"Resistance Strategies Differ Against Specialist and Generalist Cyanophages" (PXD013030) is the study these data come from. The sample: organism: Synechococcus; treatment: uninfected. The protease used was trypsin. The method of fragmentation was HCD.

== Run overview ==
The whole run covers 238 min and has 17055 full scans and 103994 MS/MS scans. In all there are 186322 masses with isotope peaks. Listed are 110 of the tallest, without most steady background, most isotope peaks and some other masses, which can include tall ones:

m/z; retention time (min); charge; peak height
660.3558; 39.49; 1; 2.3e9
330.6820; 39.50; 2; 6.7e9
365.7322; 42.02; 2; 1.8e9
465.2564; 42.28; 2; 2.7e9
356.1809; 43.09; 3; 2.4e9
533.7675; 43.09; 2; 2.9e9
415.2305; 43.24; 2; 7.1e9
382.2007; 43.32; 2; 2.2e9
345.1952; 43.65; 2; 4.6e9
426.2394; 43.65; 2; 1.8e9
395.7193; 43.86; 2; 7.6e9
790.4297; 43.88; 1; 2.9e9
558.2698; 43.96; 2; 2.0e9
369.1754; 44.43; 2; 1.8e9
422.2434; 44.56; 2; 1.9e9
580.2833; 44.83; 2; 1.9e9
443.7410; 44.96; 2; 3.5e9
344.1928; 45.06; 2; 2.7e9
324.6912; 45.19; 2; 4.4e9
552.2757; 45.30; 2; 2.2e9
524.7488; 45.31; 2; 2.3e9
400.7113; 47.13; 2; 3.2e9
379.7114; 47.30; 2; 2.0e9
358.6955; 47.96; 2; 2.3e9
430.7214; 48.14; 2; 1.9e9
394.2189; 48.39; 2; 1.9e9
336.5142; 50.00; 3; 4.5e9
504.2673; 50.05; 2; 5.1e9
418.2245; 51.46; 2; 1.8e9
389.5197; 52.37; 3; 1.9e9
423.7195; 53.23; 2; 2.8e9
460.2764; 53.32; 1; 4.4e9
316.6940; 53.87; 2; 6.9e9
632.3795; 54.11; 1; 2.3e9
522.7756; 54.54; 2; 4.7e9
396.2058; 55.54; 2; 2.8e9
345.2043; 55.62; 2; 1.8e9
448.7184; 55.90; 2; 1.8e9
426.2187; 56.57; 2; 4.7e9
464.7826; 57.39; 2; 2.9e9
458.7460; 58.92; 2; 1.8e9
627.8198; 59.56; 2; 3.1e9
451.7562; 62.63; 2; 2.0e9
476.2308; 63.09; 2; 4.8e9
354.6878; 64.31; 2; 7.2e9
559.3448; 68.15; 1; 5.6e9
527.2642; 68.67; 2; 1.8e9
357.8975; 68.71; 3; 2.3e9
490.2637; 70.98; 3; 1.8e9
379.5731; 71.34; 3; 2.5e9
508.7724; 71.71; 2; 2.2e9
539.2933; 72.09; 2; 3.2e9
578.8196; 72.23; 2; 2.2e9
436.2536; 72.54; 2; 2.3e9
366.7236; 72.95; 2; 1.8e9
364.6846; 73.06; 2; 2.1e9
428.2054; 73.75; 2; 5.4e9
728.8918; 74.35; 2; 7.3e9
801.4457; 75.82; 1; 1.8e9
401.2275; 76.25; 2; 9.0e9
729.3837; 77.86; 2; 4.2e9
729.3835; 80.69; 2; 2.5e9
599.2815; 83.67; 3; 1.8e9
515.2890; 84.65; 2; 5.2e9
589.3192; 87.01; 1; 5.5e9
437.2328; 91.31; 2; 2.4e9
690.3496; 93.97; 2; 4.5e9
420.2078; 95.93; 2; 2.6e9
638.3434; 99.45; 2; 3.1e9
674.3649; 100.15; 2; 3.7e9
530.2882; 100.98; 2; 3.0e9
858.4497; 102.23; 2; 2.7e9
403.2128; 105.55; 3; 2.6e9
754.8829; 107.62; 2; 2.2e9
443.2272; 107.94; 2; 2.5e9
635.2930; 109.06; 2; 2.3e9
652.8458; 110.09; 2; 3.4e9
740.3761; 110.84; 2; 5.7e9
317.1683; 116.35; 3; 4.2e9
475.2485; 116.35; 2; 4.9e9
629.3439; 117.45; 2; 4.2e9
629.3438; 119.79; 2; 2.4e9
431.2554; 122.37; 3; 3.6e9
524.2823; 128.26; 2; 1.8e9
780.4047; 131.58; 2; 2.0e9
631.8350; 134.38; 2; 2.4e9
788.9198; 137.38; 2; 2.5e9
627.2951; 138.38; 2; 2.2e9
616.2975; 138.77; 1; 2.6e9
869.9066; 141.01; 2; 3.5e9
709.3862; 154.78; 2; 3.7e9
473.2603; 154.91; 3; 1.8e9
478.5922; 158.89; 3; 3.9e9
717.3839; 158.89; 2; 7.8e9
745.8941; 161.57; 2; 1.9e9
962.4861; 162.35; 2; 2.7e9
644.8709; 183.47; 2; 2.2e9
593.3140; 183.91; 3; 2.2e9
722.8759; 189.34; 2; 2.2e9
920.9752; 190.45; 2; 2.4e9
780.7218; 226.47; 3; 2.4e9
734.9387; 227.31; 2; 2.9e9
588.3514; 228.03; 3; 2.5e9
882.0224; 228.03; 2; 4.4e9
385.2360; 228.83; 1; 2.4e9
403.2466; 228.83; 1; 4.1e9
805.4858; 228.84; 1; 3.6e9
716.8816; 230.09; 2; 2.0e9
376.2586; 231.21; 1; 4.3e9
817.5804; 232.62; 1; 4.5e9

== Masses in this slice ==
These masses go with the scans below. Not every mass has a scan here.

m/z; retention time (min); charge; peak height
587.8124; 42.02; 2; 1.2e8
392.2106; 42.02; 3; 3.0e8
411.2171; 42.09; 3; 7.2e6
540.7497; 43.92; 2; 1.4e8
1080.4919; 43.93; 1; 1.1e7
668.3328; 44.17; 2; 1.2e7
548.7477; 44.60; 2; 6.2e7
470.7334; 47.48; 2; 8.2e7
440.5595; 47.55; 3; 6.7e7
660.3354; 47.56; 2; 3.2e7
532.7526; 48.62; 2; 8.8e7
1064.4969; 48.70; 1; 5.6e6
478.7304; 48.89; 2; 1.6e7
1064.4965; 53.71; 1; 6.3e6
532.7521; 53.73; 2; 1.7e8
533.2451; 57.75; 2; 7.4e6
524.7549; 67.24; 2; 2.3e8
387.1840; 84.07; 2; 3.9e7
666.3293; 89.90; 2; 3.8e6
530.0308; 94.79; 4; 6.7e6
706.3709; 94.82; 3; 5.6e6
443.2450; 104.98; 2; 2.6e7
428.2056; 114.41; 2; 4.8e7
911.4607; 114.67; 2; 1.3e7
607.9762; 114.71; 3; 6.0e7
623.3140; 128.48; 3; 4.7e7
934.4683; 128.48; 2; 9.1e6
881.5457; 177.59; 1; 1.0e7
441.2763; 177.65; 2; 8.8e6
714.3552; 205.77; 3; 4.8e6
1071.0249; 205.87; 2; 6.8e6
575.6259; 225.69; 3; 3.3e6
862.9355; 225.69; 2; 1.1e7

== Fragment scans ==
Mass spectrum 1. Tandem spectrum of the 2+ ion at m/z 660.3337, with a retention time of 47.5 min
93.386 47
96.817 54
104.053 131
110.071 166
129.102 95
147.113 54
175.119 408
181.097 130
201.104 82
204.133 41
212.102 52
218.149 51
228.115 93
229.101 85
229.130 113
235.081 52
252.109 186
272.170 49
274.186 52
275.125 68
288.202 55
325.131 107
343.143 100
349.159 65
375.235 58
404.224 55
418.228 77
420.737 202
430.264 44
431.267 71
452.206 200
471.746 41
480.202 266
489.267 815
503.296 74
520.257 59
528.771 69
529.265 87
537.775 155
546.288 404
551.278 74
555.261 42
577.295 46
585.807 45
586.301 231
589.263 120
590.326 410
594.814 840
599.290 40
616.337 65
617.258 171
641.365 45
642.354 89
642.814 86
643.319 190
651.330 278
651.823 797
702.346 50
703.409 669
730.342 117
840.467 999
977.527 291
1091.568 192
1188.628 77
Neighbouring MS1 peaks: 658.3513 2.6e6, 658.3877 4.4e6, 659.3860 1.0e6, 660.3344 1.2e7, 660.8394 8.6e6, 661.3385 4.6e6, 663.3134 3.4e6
Top hit: MPNHHLSQTVR (99%)
What each peak is: immonium M = 104.053, immonium H = 110.071, y1 = 175.119, a2 = 201.104, int. PN = 212.102, b2 = 229.101, int. NH = 252.109, y2 = 274.186, int. HH = 275.125, b3-H2O = 325.131, b3 = 343.143, int. PNH = 349.159, y3 = 375.235, y7 2+ = 420.737, a4 = 452.206, b4 = 480.202, y8 2+ = 489.267, y4 = 503.296, y9-NH3 2+ = 537.775, y9 2+ = 546.288, y10-H2O 2+ = 585.807, y10-NH3 2+ = 586.301, a5 = 589.263, y5 = 590.326, y10 2+ = 594.814, b5 = 617.258, precursor-H2O 2+ = 651.330, precursor-NH3 2+ = 651.823, a6 = 702.346, y6 = 703.409, b6 = 730.342, y7 = 840.467, y8 = 977.527, y9 = 1091.568, y10 = 1188.628

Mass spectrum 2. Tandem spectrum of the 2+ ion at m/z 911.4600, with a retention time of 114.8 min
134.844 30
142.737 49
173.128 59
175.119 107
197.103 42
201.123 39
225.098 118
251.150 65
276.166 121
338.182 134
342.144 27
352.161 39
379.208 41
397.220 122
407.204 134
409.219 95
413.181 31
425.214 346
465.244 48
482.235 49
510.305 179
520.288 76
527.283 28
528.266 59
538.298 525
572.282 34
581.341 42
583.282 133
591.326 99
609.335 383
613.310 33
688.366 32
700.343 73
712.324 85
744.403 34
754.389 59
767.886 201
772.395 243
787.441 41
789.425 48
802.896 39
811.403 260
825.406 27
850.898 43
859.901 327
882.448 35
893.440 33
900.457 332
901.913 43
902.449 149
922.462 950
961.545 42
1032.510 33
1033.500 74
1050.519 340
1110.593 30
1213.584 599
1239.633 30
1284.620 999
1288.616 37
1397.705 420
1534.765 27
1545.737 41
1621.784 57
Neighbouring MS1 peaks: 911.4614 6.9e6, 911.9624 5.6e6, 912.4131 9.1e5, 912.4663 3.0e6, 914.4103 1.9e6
Top hit: TVSHLAYQPIETGSYR (99%)
What each peak is: a2 = 173.128, y1 = 175.119, int. SH-CO = 197.103, b2 = 201.123, int. SH = 225.098, int. HL = 251.150, y2 = 338.182, a4 = 397.220, b4-H2O = 407.204, int. SHLA = 409.219, b4 = 425.214, y4 = 482.235, a5 = 510.305, b5-H2O = 520.288, b5 = 538.298, a6 = 581.341, y5 = 583.282, b6-H2O = 591.326, b6 = 609.335, y6 = 712.324, a7 = 744.403, b7-H2O = 754.389, y13 2+ = 767.886, b7 = 772.395, y14-NH3 2+ = 802.896, y14 2+ = 811.403, y7 = 825.406, b8-H2O = 882.448, b8 = 900.457, precursor-H2O 2+ = 902.449, y8 = 922.462, y9-H2O = 1032.510, y9-NH3 = 1033.500, y9 = 1050.519, b10 = 1110.593, y10 = 1213.584, b11 = 1239.633, y11 = 1284.620, b13 = 1397.705, y13 = 1534.765, y14 = 1621.784

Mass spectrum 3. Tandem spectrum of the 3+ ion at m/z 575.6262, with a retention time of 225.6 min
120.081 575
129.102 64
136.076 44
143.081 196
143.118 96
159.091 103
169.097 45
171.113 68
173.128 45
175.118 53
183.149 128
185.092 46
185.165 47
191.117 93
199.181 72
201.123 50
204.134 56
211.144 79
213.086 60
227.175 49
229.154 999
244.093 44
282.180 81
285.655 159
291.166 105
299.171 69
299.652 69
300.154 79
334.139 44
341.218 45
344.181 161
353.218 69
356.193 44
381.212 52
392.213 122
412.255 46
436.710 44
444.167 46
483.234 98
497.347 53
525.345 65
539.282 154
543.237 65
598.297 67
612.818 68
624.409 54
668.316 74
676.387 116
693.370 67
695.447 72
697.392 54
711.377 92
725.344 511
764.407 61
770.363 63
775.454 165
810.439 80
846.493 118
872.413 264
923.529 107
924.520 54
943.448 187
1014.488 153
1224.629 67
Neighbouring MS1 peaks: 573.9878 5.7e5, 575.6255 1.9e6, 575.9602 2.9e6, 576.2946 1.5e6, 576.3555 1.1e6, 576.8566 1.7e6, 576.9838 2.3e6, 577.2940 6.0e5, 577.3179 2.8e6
Top hit: AAATWPLAAFGEFTSGK (99%)
What each peak is: immonium F = 120.081, y1-H2O = 129.102, b2 = 143.081, immonium W = 159.091, int. PL-CO = 183.149, y2 = 204.134, int. PL = 211.144, int. PLA = 282.180, y3 = 291.166, int. FGE = 334.139, int. PLAA = 353.218, y4 = 392.213, y8 2+ = 436.710, b5-H2O = 483.234, y5 = 539.282, b6 = 598.297, y12 2+ = 612.818, b7-H2O = 693.370, b7 = 711.377, y7 = 725.344, b8-H2O = 764.407, y8 = 872.413, y9 = 943.448, y10 = 1014.488, y12 = 1224.629

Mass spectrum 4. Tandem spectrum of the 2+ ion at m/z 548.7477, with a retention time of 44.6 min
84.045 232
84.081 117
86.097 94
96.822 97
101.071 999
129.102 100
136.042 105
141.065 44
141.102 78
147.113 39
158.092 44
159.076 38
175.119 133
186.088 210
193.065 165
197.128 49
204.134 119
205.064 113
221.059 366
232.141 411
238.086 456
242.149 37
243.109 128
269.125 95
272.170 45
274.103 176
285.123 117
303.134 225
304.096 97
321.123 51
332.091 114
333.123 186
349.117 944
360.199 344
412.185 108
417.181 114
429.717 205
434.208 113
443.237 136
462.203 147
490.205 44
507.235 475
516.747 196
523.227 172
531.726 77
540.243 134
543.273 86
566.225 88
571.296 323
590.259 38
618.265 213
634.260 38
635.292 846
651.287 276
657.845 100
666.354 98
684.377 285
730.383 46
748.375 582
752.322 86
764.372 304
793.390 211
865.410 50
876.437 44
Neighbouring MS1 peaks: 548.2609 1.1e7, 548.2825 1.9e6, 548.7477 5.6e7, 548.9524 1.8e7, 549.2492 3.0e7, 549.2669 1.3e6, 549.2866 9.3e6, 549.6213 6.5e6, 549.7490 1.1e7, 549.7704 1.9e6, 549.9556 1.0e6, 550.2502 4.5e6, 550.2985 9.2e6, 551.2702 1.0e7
Top hit: M[+31.9898]GQIQM[+15.9949]QGR (90%)
What each peak is: immonium Q-NH3 = 84.045, immonium L/I = 86.097, immonium Q = 101.071, a1 = 136.042, y1-NH3 = 158.092, y1 = 175.119, int. GQ = 186.088, a2 = 193.065, b2 = 221.059, y2 = 232.141, int. QI = 242.149, a3 = 321.123, b3-NH3 = 332.091, int. M[+15.9949]QG = 333.123, b3 = 349.117, y3 = 360.199, a4 = 434.208, y4-CH4SO = 443.237, b4 = 462.203, y4-NH3 = 490.205, y4 = 507.235, precursor-CH4SO 2+ = 516.747, y5-CH4SO = 571.296, b5 = 590.259, y5-NH3 = 618.265, y5 = 635.292, y6-CH4SO = 684.377, y6 = 748.375, y7 = 876.437

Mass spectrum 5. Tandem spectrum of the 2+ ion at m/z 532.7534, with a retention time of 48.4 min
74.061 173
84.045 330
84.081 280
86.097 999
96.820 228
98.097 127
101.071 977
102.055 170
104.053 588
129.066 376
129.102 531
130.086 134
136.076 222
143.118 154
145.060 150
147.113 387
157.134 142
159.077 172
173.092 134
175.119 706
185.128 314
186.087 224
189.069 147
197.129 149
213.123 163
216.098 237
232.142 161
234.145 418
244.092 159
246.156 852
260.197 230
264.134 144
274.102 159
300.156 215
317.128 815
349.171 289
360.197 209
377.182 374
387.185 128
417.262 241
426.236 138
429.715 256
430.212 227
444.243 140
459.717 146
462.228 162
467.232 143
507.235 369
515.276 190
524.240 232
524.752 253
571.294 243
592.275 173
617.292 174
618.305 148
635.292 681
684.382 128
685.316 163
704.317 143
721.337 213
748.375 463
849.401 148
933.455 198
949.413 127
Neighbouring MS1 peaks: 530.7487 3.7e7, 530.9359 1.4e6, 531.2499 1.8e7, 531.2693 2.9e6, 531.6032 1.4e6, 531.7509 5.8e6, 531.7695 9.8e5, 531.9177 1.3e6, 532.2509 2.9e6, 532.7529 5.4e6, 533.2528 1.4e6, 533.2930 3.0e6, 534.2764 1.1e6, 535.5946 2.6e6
Compared with scan 4, the neutral mass is about 31.99 Da lighter. Shared peaks include scan 4's y1, y2, y3, y4, y5 and y6. Shifted by that mass: scan 4's b2 to 189.069, b3 to 317.128, b4 to 430.212.
Top hit: MGQIQM[+15.9949]QGR (99%)
What each peak is: immonium Q-NH3 = 84.045, immonium L/I = 86.097, immonium Q = 101.071, immonium M = 104.053, y1 = 175.119, b2 = 189.069, y2 = 232.142, b3 = 317.128, y3 = 360.197, b4 = 430.212, y8 2+ = 467.232, y4 = 507.235, precursor-NH3 2+ = 524.240, y5-CH4SO = 571.294, y5 = 635.292, y6-CH4SO = 684.382, y6 = 748.375, y8 = 933.455

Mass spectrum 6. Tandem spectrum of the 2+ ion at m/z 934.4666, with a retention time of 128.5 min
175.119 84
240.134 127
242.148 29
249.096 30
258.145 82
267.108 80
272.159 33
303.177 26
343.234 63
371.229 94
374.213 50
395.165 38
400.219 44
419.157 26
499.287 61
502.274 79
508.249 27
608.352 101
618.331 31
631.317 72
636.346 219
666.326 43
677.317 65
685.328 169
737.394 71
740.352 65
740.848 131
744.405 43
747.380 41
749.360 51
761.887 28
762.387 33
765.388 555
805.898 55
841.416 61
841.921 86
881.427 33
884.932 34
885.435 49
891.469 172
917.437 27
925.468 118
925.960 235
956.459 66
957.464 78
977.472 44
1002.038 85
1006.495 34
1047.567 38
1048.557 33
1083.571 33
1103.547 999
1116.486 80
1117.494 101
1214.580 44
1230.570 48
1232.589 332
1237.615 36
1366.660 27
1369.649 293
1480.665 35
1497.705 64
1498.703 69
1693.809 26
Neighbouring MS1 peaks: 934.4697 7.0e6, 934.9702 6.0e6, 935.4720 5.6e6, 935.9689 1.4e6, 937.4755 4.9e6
Top hit: VSALQHEPDFIEQAQR (99%)
What each peak is: y1 = 175.119, b3-H2O = 240.134, int. LQ = 242.148, int. HE-H2O = 249.096, b3 = 258.145, int. HE = 267.108, int. SAL = 272.159, y2 = 303.177, a4 = 343.234, b4 = 371.229, y3 = 374.213, int. QHE = 395.165, int. SALQ = 400.219, b5 = 499.287, y4 = 502.274, int. LQHE = 508.249, a6 = 608.352, b6-H2O = 618.331, y5 = 631.317, b6 = 636.346, y11 2+ = 685.328, a7 = 737.394, y12-H2O 2+ = 740.352, y12-NH3 2+ = 740.848, y6 = 744.405, b7-H2O = 747.380, y12 2+ = 749.360, b7 = 765.388, y13 2+ = 805.898, y14 2+ = 841.416, y14 2+ 13C = 841.921, y15 2+ = 884.932, y15 2+ 13C = 885.435, y7 = 891.469, precursor-H2O 2+ = 925.468, precursor-NH3 2+ = 925.960, b9 = 977.472, y8 = 1006.495, y9 = 1103.547, y10-H2O = 1214.580, y10 = 1232.589, b11 = 1237.615, b12 = 1366.660, y11 = 1369.649, y12 = 1497.705, y12 13C = 1498.703, b15 = 1693.809

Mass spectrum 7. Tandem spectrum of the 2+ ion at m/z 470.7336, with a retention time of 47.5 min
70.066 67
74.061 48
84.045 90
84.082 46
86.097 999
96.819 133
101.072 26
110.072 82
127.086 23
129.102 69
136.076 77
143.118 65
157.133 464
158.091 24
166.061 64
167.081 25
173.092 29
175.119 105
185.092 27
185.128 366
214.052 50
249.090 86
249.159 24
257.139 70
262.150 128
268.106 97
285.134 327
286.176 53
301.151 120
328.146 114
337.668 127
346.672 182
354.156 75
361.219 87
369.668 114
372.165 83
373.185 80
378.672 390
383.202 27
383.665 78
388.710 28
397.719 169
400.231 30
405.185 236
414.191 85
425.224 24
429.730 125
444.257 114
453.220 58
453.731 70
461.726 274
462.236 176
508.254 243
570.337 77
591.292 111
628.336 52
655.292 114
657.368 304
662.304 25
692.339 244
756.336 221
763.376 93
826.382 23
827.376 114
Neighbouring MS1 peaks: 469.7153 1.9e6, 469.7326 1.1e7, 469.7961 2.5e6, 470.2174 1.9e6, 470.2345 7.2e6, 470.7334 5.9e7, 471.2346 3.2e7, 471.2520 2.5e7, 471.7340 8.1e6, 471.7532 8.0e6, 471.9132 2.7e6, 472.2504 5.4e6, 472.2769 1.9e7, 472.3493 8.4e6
Top hit: LATM[+15.9949]M[+15.9949]VSR (99%)
What each peak is: immonium T = 74.061, immonium L/I = 86.097, a2 = 157.133, y1-NH3 = 158.091, int. AT = 173.092, y1 = 175.119, b2 = 185.128, int. TM[+15.9949] = 249.090, y2 = 262.150, b3 = 286.176, y5 2+ = 328.146, y6-CH4SO 2+ = 346.672, y3 = 361.219, y6-H2O 2+ = 369.668, y6 2+ = 378.672, y7-H2O 2+ = 405.185, y7 2+ = 414.191, y4-CH4SO = 444.257, precursor-H2O 2+ = 461.726, y4 = 508.254, y5-CH4SO = 591.292, y5 = 655.292, y6-CH4SO = 692.339, y6 = 756.336, y7-CH4SO = 763.376, y7 = 827.376

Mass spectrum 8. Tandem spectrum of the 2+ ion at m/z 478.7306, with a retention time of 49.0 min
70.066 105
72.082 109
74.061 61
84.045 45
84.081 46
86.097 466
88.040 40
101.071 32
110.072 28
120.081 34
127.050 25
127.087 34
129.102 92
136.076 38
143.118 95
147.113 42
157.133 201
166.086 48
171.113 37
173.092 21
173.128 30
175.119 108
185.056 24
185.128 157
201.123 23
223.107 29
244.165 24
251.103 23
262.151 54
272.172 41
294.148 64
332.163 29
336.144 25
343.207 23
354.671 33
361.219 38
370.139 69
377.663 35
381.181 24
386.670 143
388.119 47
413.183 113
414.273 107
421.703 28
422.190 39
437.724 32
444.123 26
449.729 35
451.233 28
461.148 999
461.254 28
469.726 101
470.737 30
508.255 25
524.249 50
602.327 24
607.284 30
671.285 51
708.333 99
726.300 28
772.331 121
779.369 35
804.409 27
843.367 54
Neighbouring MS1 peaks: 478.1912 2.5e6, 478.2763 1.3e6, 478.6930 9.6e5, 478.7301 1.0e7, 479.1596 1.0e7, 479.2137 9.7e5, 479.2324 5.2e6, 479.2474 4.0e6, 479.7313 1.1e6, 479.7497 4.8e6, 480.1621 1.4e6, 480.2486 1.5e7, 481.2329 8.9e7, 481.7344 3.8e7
Compared with scan 7, this peptide measures about 15.99 Da heavier. Recurring here: that scan's b2, y1, y2 and y3. Shifted by that mass, divided by the ion's charge: scan 7's y4 to 524.249, y5 to 671.285, y5 2+ to 336.144, y6 to 772.331, y6 2+ to 386.670.
Top hit: LATM[+15.9949]M[+31.9898]VSR (90%)
What each peak is: immonium V = 72.082, immonium T = 74.061, immonium L/I = 86.097, a2 = 157.133, y1 = 175.119, b2 = 185.128, y2 = 262.151, y5 2+ = 336.144, y3-H2O = 343.207, y6-CH4SO 2+ = 354.671, y3 = 361.219, y6-H2O 2+ = 377.663, y6 2+ = 386.670, y7-H2O 2+ = 413.183, y7 2+ = 422.190, precursor-H2O 2+ = 469.726, y4 = 524.249, y5-CH4SO = 607.284, y5 = 671.285, y6-CH4SO = 708.333, y6 = 772.331, y7-CH4SO = 779.369, y7 = 843.367

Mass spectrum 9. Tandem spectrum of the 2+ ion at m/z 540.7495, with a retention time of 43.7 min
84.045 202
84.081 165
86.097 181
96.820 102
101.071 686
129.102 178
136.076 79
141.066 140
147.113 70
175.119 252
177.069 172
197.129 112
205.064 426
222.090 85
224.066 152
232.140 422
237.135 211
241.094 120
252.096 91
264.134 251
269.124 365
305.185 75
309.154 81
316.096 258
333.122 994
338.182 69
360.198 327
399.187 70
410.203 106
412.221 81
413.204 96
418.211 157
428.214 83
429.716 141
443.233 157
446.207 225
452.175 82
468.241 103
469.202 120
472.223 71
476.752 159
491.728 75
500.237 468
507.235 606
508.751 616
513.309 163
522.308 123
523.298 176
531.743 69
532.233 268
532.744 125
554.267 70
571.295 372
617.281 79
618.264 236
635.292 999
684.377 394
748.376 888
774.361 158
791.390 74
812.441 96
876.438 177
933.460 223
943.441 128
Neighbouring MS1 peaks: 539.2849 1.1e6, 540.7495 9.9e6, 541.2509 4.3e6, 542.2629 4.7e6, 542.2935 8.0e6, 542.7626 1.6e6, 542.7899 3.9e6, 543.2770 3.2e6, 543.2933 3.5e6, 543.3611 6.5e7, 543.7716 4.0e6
Against scan 5, the neutral mass is about 15.99 Da heavier. Shared peaks include scan 5's y1, y2, y3, y4, y5, y6 and y8. Shifted by that mass: scan 5's b2 to 205.064, b3 to 333.122, b4 to 446.207.
Top hit: M[+15.9949]GQIQM[+15.9949]QGR (99%)
What each peak is: immonium Q-NH3 = 84.045, immonium L/I = 86.097, immonium Q = 101.071, b2-CH4SO = 141.066, y1 = 175.119, a2 = 177.069, b2 = 205.064, y2 = 232.140, b3-CH4SO = 269.124, b3-NH3 = 316.096, b3 = 333.122, y3 = 360.198, a4 = 418.211, y4-CH4SO = 443.233, b4 = 446.207, y4 = 507.235, precursor-CH4SO 2+ = 508.751, precursor-H2O 2+ = 531.743, precursor-NH3 2+ = 532.233, y5-CH4SO = 571.295, y5-NH3 = 618.264, y5 = 635.292, y6-CH4SO = 684.377, y6 = 748.376, y7-CH4SO = 812.441, y7 = 876.438, y8 = 933.460

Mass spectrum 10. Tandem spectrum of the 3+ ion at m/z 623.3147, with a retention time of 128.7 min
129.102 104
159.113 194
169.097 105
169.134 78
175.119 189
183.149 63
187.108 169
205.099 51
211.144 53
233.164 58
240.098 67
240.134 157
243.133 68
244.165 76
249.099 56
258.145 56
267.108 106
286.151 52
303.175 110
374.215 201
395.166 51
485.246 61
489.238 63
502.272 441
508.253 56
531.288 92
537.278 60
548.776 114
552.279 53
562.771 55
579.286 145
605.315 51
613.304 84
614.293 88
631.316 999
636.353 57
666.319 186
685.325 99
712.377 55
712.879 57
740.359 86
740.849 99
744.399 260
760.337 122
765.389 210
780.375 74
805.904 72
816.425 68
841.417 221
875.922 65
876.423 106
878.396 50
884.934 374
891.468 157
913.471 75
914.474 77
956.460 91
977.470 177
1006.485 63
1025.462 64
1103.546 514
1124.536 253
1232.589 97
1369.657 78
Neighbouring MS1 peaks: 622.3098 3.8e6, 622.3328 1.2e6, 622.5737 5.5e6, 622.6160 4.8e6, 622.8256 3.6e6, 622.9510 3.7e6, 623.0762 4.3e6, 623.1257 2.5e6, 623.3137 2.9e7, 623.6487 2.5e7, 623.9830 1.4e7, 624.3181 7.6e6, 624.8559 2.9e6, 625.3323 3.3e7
The same neutral mass as scan 6, at another charge and at about the same time. The peaks in common include scan 6's y8, y9, y10, y11, y11 2+, y13 2+, y14 2+ and y15 2+.
Top hit: VSALQHEPDFIEQAQR (99%)
What each peak is: a2 = 159.113, b2-H2O = 169.097, y1 = 175.119, b2 = 187.108, b3-H2O = 240.134, int. IE = 243.133, int. HE-H2O = 249.099, b3 = 258.145, int. HE = 267.108, y2-NH3 = 286.151, y2 = 303.175, y3 = 374.215, int. QHE = 395.166, y4-NH3 = 485.246, b9 2+ = 489.238, y4 = 502.272, int. LQHE = 508.253, y9 2+ = 552.279, b10 2+ = 562.771, y5-H2O = 613.304, y5-NH3 = 614.293, y5 = 631.316, b6 = 636.353, y11 2+ = 685.325, y12-H2O 2+ = 740.359, y12-NH3 2+ = 740.849, y6 = 744.399, b7 = 765.389, y13 2+ = 805.904, y14 2+ = 841.417, y15-H2O 2+ = 875.922, y15-NH3 2+ = 876.423, y15 2+ = 884.934, y7 = 891.468, b9 = 977.470, y8 = 1006.485, y9 = 1103.546, b10 = 1124.536, y10 = 1232.589, y11 = 1369.657

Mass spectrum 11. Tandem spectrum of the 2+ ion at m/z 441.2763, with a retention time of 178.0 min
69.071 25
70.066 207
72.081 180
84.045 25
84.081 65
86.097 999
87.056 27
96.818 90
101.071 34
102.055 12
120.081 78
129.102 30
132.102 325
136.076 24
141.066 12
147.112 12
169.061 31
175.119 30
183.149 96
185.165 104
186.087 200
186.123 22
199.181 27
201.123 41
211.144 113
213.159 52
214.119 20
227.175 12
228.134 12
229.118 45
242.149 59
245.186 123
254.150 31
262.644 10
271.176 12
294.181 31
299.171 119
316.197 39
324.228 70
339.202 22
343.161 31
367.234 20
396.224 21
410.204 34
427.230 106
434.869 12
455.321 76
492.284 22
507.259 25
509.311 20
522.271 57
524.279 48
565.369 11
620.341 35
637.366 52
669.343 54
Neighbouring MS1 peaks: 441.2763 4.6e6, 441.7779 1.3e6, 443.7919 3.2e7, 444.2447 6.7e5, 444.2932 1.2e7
Top hit: ANLQPLLI (99%)
What each peak is: immonium P = 70.066, immonium Q-NH3 = 84.045, immonium L/I = 86.097, immonium N = 87.056, immonium Q = 101.071, y1 = 132.102, b2-NH3 = 169.061, int. PL-CO = 183.149, b2 = 186.087, int. PL = 211.144, y2-H2O = 227.175, int. NL = 228.134, int. LQ = 242.149, y2 = 245.186, a3 = 271.176, b3 = 299.171, int. PLL = 324.228, int. LQP = 339.202, b4-NH3 = 410.204, b4 = 427.230, y4 = 455.321, b5-NH3 = 507.259, b5 = 524.279, b6-NH3 = 620.341, b6 = 637.366

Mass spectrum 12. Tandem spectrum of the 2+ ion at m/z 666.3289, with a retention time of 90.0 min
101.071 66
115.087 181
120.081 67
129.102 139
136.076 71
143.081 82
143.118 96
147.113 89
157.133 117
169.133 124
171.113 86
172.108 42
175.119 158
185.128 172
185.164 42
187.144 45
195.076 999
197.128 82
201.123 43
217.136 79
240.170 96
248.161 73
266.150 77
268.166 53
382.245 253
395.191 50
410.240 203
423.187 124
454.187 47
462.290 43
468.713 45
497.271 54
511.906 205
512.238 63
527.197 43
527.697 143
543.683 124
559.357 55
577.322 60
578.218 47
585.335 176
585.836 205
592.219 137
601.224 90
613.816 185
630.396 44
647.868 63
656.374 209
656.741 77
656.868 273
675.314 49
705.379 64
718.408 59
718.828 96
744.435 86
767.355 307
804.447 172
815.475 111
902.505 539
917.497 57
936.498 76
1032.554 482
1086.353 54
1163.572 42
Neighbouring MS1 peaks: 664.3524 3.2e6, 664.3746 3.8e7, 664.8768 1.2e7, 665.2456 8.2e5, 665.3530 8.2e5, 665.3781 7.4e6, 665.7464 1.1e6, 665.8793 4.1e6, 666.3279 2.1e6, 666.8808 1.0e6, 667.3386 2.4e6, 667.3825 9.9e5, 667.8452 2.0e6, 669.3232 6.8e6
Top hit: no reliable match

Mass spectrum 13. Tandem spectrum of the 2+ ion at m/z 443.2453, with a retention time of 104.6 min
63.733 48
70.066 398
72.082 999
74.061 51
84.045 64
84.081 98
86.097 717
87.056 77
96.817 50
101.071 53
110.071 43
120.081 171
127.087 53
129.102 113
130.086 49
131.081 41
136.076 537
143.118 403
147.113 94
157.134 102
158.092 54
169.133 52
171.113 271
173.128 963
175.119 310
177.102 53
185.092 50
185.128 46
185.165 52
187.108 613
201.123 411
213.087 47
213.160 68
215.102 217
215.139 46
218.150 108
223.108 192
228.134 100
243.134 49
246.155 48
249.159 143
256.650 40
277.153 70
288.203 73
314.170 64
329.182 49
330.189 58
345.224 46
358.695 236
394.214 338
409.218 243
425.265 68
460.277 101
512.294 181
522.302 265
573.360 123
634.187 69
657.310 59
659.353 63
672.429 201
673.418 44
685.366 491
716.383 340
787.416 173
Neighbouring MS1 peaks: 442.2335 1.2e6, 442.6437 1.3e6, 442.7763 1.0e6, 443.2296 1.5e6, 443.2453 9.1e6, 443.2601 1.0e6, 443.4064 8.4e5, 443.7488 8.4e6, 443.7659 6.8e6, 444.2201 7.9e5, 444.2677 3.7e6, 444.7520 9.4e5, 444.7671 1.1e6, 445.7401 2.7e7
Top hit: SLYLYAR (98%)
What each peak is: immonium L/I = 86.097, immonium Y = 136.076, y1-NH3 = 158.092, a2 = 173.128, y1 = 175.119, b2 = 201.123, y2 = 246.155, y3 = 409.218, y4 = 522.302, y5 = 685.366

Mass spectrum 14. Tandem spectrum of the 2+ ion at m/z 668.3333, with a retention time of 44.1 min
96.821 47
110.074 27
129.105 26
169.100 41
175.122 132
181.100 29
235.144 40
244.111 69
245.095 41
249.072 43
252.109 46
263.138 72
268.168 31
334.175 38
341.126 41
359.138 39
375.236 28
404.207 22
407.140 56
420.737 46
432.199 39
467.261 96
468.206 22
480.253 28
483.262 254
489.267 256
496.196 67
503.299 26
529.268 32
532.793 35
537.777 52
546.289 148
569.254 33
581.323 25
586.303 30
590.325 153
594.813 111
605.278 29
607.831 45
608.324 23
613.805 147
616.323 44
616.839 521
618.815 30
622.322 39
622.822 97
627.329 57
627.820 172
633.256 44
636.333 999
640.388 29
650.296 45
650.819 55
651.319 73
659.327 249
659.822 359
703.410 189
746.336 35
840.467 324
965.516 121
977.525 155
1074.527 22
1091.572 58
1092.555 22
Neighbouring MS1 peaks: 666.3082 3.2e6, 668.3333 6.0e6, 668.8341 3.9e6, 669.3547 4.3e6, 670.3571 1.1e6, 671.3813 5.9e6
Compared with scan 1, the neutral mass is about 16.00 Da heavier. Shared peaks include that scan's y6, y7, y7 2+, y8, y8 2+, y9, y9 2+ and y10 2+. Moved by the same mass: scan 1's b2 to 245.095, b3 to 359.138, b4 to 496.196, b5 to 633.256, b6 to 746.336.
Top hit: M[+15.9949]PNHHLSQTVR (99%)
What each peak is: b2 = 245.095, int. NH = 252.109, b3-H2O = 341.126, b3 = 359.138, y3 = 375.236, y7 2+ = 420.737, b4-CH4SO = 432.199, y8 2+ = 489.267, b4 = 496.196, y9-NH3 2+ = 537.777, y9 2+ = 546.289, b5-CH4SO = 569.254, y10-NH3 2+ = 586.303, y5 = 590.325, y10 2+ = 594.813, b5 = 633.256, precursor-CH4SO 2+ = 636.333, precursor-H2O 2+ = 659.327, precursor-NH3 2+ = 659.822, y6 = 703.410, b6 = 746.336, y7 = 840.467, y8 = 977.525, y9 = 1091.572

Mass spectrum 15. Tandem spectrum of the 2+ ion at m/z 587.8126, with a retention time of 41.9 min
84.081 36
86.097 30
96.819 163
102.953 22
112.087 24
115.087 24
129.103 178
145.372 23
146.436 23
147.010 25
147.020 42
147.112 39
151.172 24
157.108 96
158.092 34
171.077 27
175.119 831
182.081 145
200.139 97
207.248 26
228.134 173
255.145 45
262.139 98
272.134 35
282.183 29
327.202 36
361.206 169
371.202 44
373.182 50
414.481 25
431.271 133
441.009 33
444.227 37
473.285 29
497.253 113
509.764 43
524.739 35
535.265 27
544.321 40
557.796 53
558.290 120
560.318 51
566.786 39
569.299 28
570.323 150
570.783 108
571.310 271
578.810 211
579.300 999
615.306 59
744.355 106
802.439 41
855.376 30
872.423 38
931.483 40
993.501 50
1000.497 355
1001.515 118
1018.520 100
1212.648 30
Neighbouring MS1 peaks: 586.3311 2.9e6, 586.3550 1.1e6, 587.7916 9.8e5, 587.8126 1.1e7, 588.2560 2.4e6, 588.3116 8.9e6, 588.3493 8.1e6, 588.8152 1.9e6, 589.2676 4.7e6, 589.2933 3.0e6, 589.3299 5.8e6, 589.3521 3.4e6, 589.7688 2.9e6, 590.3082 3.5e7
Top hit: RSELEEQKR (99%)
What each peak is: immonium K-NH3 = 84.081, immonium L/I = 86.097, immonium R-NH3 = 112.087, y1-H2O = 157.108, y1-NH3 = 158.092, y1 = 175.119, b3 = 373.182, y3 = 431.271, y8 2+ = 509.764, y4 = 560.318, precursor-H2O 2+ = 578.810, precursor-NH3 2+ = 579.300, b5 = 615.306, b6 = 744.355, y6 = 802.439, b7-NH3 = 855.376, b7 = 872.423, y7 = 931.483, b8 = 1000.497, y8 = 1018.520

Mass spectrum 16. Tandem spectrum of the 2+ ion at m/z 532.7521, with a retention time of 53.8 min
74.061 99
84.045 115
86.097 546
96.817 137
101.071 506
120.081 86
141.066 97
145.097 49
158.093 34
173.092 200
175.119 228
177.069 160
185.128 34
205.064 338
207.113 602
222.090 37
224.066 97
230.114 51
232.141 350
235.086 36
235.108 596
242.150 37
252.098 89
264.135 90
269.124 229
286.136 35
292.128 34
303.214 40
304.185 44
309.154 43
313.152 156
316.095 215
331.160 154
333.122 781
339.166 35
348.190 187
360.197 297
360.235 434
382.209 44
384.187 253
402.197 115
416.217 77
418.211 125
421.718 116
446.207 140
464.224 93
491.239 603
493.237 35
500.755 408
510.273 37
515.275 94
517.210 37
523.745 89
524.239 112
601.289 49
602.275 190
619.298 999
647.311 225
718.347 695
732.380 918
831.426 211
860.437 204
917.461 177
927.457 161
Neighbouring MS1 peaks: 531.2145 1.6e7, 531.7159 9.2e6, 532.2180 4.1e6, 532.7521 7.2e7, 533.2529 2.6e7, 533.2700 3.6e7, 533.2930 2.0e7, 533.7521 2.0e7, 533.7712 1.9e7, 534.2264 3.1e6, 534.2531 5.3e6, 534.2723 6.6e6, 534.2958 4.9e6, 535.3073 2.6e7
The same precursor as scan 5, but 5 min later. A modification may sit on another residue here, which would move the fragments between the two sites. Shared peaks include that scan's y1, y2 and y3.
Top hit: M[+15.9949]GQIQMQGR (99%)
What each peak is: immonium Q-NH3 = 84.045, immonium L/I = 86.097, immonium Q = 101.071, b2-CH4SO = 141.066, y1-NH3 = 158.093, y1 = 175.119, a2 = 177.069, b2 = 205.064, y2 = 232.141, int. QI = 242.150, b3-CH4SO = 269.124, b3-NH3 = 316.095, b3 = 333.122, y3 = 360.197, b4-CH4SO = 382.209, a4 = 418.211, b4 = 446.207, y4 = 491.239, precursor-CH4SO 2+ = 500.755, precursor-H2O 2+ = 523.745, precursor-NH3 2+ = 524.239, y5-NH3 = 602.275, y5 = 619.298, y6 = 732.380, y7 = 860.437, y8 = 917.461

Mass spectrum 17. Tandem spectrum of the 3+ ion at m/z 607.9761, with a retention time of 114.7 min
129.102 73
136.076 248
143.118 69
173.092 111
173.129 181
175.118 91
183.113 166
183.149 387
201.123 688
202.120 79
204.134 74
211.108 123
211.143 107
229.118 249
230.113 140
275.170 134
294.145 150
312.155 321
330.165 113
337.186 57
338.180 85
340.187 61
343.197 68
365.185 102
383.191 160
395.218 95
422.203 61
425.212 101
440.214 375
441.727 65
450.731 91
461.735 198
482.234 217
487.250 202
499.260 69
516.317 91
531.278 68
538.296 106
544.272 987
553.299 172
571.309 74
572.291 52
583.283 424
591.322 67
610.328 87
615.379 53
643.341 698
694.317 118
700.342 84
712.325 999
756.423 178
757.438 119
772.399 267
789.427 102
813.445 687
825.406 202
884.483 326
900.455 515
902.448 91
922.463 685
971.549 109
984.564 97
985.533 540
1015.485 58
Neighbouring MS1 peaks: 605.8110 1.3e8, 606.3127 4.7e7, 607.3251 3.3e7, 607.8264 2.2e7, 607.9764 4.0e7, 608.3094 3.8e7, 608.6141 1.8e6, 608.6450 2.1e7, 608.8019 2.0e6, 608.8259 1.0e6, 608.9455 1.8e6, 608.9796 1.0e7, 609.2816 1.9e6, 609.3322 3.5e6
The same neutral mass as scan 2, in a different charge state and at about the same time. The peaks in common include scan 2's b8, y1, y2, y4, y5, y6, y7 and y8.
Top hit: TVSHLAYQPIETGSYR (99%)
What each peak is: immonium Y = 136.076, a2 = 173.129, y1 = 175.118, b2-H2O = 183.113, int. PI-CO = 183.149, b2 = 201.123, int. PI = 211.143, y2 = 338.180, int. PIE = 340.187, b4 = 425.212, b8-H2O 2+ = 441.727, b8 2+ = 450.731, y8 2+ = 461.735, y4 = 482.234, b9 2+ = 499.260, b5 = 538.296, y5 = 583.283, b6-H2O = 591.322, y6-H2O = 694.317, y6 = 712.325, b7 = 772.399, y7 = 825.406, b8 = 900.455, y8 = 922.463

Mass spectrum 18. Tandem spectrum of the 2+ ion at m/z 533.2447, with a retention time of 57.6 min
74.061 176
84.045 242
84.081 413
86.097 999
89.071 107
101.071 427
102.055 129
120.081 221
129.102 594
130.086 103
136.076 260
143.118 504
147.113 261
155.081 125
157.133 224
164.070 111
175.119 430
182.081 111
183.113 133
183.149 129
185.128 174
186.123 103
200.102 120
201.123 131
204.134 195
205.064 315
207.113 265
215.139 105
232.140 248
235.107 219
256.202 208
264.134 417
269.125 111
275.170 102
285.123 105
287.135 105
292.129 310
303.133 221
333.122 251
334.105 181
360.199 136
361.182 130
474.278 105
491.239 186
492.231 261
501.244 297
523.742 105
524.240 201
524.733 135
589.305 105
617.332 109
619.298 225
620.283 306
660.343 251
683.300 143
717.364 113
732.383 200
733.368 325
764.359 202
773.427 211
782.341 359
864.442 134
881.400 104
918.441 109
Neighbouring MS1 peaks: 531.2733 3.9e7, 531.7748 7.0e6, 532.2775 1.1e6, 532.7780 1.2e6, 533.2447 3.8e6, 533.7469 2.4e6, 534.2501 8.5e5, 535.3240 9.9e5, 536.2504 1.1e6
Top hit: M[+15.9949]GQIQ[+0.9840]MQGR (50%); or M[+15.9949]GQ[+0.9840]IQMQGR (40%); or M[+15.9949]GQIQMQ[+0.9840]GR (10%)
Localization is not certain.
What each peak is for the leading candidate: immonium Q-NH3 = 84.045, immonium L/I = 86.097, immonium Q = 101.071, y1 = 175.119, b2 = 205.064, y2 = 232.140, b3-CH4SO = 269.125, b3 = 333.122, y3 = 360.199, y4 = 491.239, precursor-CH4SO 2+ = 501.244, precursor-H2O 2+ = 524.240, precursor-NH3 2+ = 524.733, y5 = 620.283, y6 = 733.368, y8 = 918.441

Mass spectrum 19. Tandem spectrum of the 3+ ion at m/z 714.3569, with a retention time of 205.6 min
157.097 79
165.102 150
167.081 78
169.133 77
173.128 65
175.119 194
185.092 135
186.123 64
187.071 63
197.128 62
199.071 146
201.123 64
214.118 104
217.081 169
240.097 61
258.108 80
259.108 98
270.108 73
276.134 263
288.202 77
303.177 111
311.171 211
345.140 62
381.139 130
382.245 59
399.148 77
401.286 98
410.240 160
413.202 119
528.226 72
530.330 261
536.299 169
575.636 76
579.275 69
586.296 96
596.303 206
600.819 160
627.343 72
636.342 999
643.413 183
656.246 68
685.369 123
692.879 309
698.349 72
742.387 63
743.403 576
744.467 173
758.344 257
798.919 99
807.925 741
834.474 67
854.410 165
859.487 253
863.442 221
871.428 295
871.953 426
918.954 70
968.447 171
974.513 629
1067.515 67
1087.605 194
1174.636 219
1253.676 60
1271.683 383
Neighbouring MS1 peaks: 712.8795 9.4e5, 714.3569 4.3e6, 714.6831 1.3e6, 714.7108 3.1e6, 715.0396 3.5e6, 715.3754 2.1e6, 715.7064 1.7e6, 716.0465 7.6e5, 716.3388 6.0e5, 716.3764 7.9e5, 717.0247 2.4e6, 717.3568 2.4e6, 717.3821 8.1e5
Top hit: [-17.0265]-QASEQETLAELRQELEQR (99%)
What each peak is: y1 = 175.119, int. SE-H2O = 199.071, int. SE = 217.081, int. EQ-H2O = 240.097, int. EQ = 258.108, b3 = 270.108, y2 = 303.177, int. SEQ = 345.140, b4-H2O = 381.139, b4 = 399.148, y8 2+ = 536.299, y9 2+ = 600.819, y10 2+ = 636.342, b6 = 656.246, y11 2+ = 692.879, y12 2+ = 743.403, y13-H2O 2+ = 798.919, y13 2+ = 807.925, y14-NH3 2+ = 863.442, y14 2+ = 871.953
Looks chimeric with: FQPVNVGEPSIDDTIEILR [z=3] - b2 = 276.134, y2 = 288.202, y3 = 401.286, y4 = 530.330, b5 = 586.296, y5 = 643.413, b6 = 685.369, b7 = 742.387, y7 = 859.487, b8 = 871.428, y8 = 974.513, y10 = 1174.636, y11 = 1271.683

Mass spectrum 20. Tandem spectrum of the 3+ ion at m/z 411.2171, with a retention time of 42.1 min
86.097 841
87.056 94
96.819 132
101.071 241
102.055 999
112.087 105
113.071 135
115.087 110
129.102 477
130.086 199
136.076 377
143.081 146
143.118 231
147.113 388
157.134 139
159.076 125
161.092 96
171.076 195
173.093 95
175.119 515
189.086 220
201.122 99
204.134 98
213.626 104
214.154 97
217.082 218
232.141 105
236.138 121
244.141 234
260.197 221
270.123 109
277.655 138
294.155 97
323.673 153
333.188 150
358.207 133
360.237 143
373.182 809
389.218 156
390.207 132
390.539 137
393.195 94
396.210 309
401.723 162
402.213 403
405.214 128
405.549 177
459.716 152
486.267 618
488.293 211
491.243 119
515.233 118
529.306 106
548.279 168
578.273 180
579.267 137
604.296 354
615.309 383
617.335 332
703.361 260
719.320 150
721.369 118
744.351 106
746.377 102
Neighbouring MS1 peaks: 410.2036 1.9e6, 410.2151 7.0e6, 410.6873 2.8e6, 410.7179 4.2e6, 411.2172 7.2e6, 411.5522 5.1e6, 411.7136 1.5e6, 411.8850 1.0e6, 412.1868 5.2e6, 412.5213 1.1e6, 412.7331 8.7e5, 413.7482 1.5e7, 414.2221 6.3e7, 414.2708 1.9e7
Compared with scan 15, this peptide measures about 57.02 Da heavier. The peaks in common include scan 15's b3, b5, b6 and y1. Shifted by that mass: that scan's y3 to 488.293, y4 to 617.335.
Top hit: RSELEEQK[+57.0215]R (75%)
What each peak is: immonium L/I = 86.097, immonium Q = 101.071, immonium E = 102.055, immonium R-NH3 = 112.087, y1 = 175.119, y3-NH3 2+ = 236.138, b2 = 244.141, y2 = 360.237, b3 = 373.182, precursor-H2O 3+ = 405.214, precursor-H2O 3+ 13C = 405.549, b4 = 486.267, y3 = 488.293, b5 = 615.309, y4 = 617.335, b6 = 744.351, y5 = 746.377

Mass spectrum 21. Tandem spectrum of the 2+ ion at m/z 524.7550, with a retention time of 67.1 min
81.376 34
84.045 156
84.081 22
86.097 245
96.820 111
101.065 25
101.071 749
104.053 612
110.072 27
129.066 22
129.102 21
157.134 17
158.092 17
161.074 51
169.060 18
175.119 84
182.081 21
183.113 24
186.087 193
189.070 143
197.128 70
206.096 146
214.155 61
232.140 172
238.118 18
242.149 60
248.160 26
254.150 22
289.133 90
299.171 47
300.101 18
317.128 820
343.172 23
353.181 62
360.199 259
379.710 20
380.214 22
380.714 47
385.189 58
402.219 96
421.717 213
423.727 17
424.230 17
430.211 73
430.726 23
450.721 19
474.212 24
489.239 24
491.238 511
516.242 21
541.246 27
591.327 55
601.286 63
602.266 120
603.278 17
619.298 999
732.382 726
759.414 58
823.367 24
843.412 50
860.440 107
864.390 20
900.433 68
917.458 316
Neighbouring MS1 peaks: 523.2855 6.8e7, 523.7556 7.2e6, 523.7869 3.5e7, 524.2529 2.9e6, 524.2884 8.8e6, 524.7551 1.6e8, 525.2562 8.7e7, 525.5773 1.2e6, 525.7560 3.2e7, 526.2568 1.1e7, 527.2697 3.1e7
Relative to scan 16, the neutral mass is about 15.99 Da lighter. Recurring here: scan 16's y1, y2, y3, y4, y5, y6, y7 and y8. Shifted by that mass: that scan's b2 to 189.070, b3 to 317.128, b4 to 430.211.
Top hit: MGQIQMQGR (99%)
What each peak is: immonium Q-NH3 = 84.045, immonium L/I = 86.097, immonium Q = 101.071, immonium M = 104.053, y1-NH3 = 158.092, a2 = 161.074, y1 = 175.119, int. GQ = 186.087, b2 = 189.070, int. QI-CO = 214.155, y2 = 232.140, int. QI = 242.149, a3 = 289.133, int. GQI = 299.171, b3-NH3 = 300.101, b3 = 317.128, y3-NH3 = 343.172, y3 = 360.199, a4 = 402.219, b4 = 430.211, y7 2+ = 430.726, y8-NH3 2+ = 450.721, y4-NH3 = 474.212, y4 = 491.238, precursor-NH3 2+ = 516.242, b5-NH3 = 541.246, y5-NH3 = 602.266, y5 = 619.298, y6 = 732.382, y7-NH3 = 843.412, y7 = 860.440, y8-NH3 = 900.433, y8 = 917.458

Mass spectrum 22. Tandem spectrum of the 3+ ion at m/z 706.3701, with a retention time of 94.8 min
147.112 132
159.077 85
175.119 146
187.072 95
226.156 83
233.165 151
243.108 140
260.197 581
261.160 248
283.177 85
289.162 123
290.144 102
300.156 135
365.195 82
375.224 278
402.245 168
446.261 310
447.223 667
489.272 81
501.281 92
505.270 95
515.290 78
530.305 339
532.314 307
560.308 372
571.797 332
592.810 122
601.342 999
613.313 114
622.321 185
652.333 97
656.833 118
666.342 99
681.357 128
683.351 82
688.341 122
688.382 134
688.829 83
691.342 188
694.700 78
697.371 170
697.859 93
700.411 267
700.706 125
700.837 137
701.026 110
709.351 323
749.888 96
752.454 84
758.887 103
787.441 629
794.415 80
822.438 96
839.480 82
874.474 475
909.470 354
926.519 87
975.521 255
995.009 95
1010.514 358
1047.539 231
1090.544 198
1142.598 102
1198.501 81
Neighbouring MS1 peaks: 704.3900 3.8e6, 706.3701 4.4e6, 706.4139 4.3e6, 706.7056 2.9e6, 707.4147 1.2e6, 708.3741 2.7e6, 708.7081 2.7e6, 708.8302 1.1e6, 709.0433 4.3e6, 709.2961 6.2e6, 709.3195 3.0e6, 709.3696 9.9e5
Top hit: KPGKPMLSSTDTSSVAQLNR (99%)
What each peak is: y1 = 175.119, b2 = 226.156, b3 = 283.177, y2 = 289.162, y3 = 402.245, y4 = 530.305, b11 2+ = 571.797, y5 = 601.342, b12-H2O 2+ = 613.313, b12 2+ = 622.321, b13-H2O 2+ = 656.833, y6 = 700.411, b14-NH3 2+ = 700.837, b14 2+ = 709.351, b15-H2O 2+ = 749.888, b7 = 752.454, b15 2+ = 758.887, y7 = 787.441, b8 = 839.480, y8 = 874.474, b9 = 926.519, y9 = 975.521, y19 2+ = 995.009, y10 = 1090.544, b11 = 1142.598

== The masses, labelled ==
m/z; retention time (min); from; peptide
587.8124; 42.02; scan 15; RSELEEQKR
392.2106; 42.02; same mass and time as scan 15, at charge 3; RSELEEQKR
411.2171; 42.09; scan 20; RSELEEQK[+57.0215]R (uncertain)
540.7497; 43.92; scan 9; M[+15.9949]GQIQM[+15.9949]QGR
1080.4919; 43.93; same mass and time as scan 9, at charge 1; M[+15.9949]GQIQM[+15.9949]QGR
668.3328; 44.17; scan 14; M[+15.9949]PNHHLSQTVR
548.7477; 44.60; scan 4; M[+31.9898]GQIQM[+15.9949]QGR
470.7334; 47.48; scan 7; LATM[+15.9949]M[+15.9949]VSR
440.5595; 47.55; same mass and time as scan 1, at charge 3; MPNHHLSQTVR
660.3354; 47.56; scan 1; MPNHHLSQTVR
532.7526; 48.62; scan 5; MGQIQM[+15.9949]QGR
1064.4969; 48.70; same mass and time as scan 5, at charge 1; MGQIQM[+15.9949]QGR
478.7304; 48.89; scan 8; LATM[+15.9949]M[+31.9898]VSR
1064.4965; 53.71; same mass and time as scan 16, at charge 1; M[+15.9949]GQIQMQGR
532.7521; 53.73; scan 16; M[+15.9949]GQIQMQGR
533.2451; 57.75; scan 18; M[+15.9949]GQIQ[+0.9840]MQGR (site uncertain)
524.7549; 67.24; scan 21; MGQIQMQGR
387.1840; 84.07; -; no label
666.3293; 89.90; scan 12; no label
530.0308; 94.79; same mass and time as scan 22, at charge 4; KPGKPMLSSTDTSSVAQLNR
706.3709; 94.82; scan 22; KPGKPMLSSTDTSSVAQLNR
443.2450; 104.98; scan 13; SLYLYAR
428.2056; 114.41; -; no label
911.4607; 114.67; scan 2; TVSHLAYQPIETGSYR
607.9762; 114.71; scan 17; TVSHLAYQPIETGSYR
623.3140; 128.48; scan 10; VSALQHEPDFIEQAQR
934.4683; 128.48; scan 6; VSALQHEPDFIEQAQR
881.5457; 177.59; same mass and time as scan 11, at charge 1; ANLQPLLI
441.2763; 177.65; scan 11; ANLQPLLI
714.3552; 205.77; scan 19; [-17.0265]-QASEQETLAELRQELEQR
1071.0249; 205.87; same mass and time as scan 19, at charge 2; [-17.0265]-QASEQETLAELRQELEQR
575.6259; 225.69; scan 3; AAATWPLAAFGEFTSGK
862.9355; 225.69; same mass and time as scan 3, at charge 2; AAATWPLAAFGEFTSGK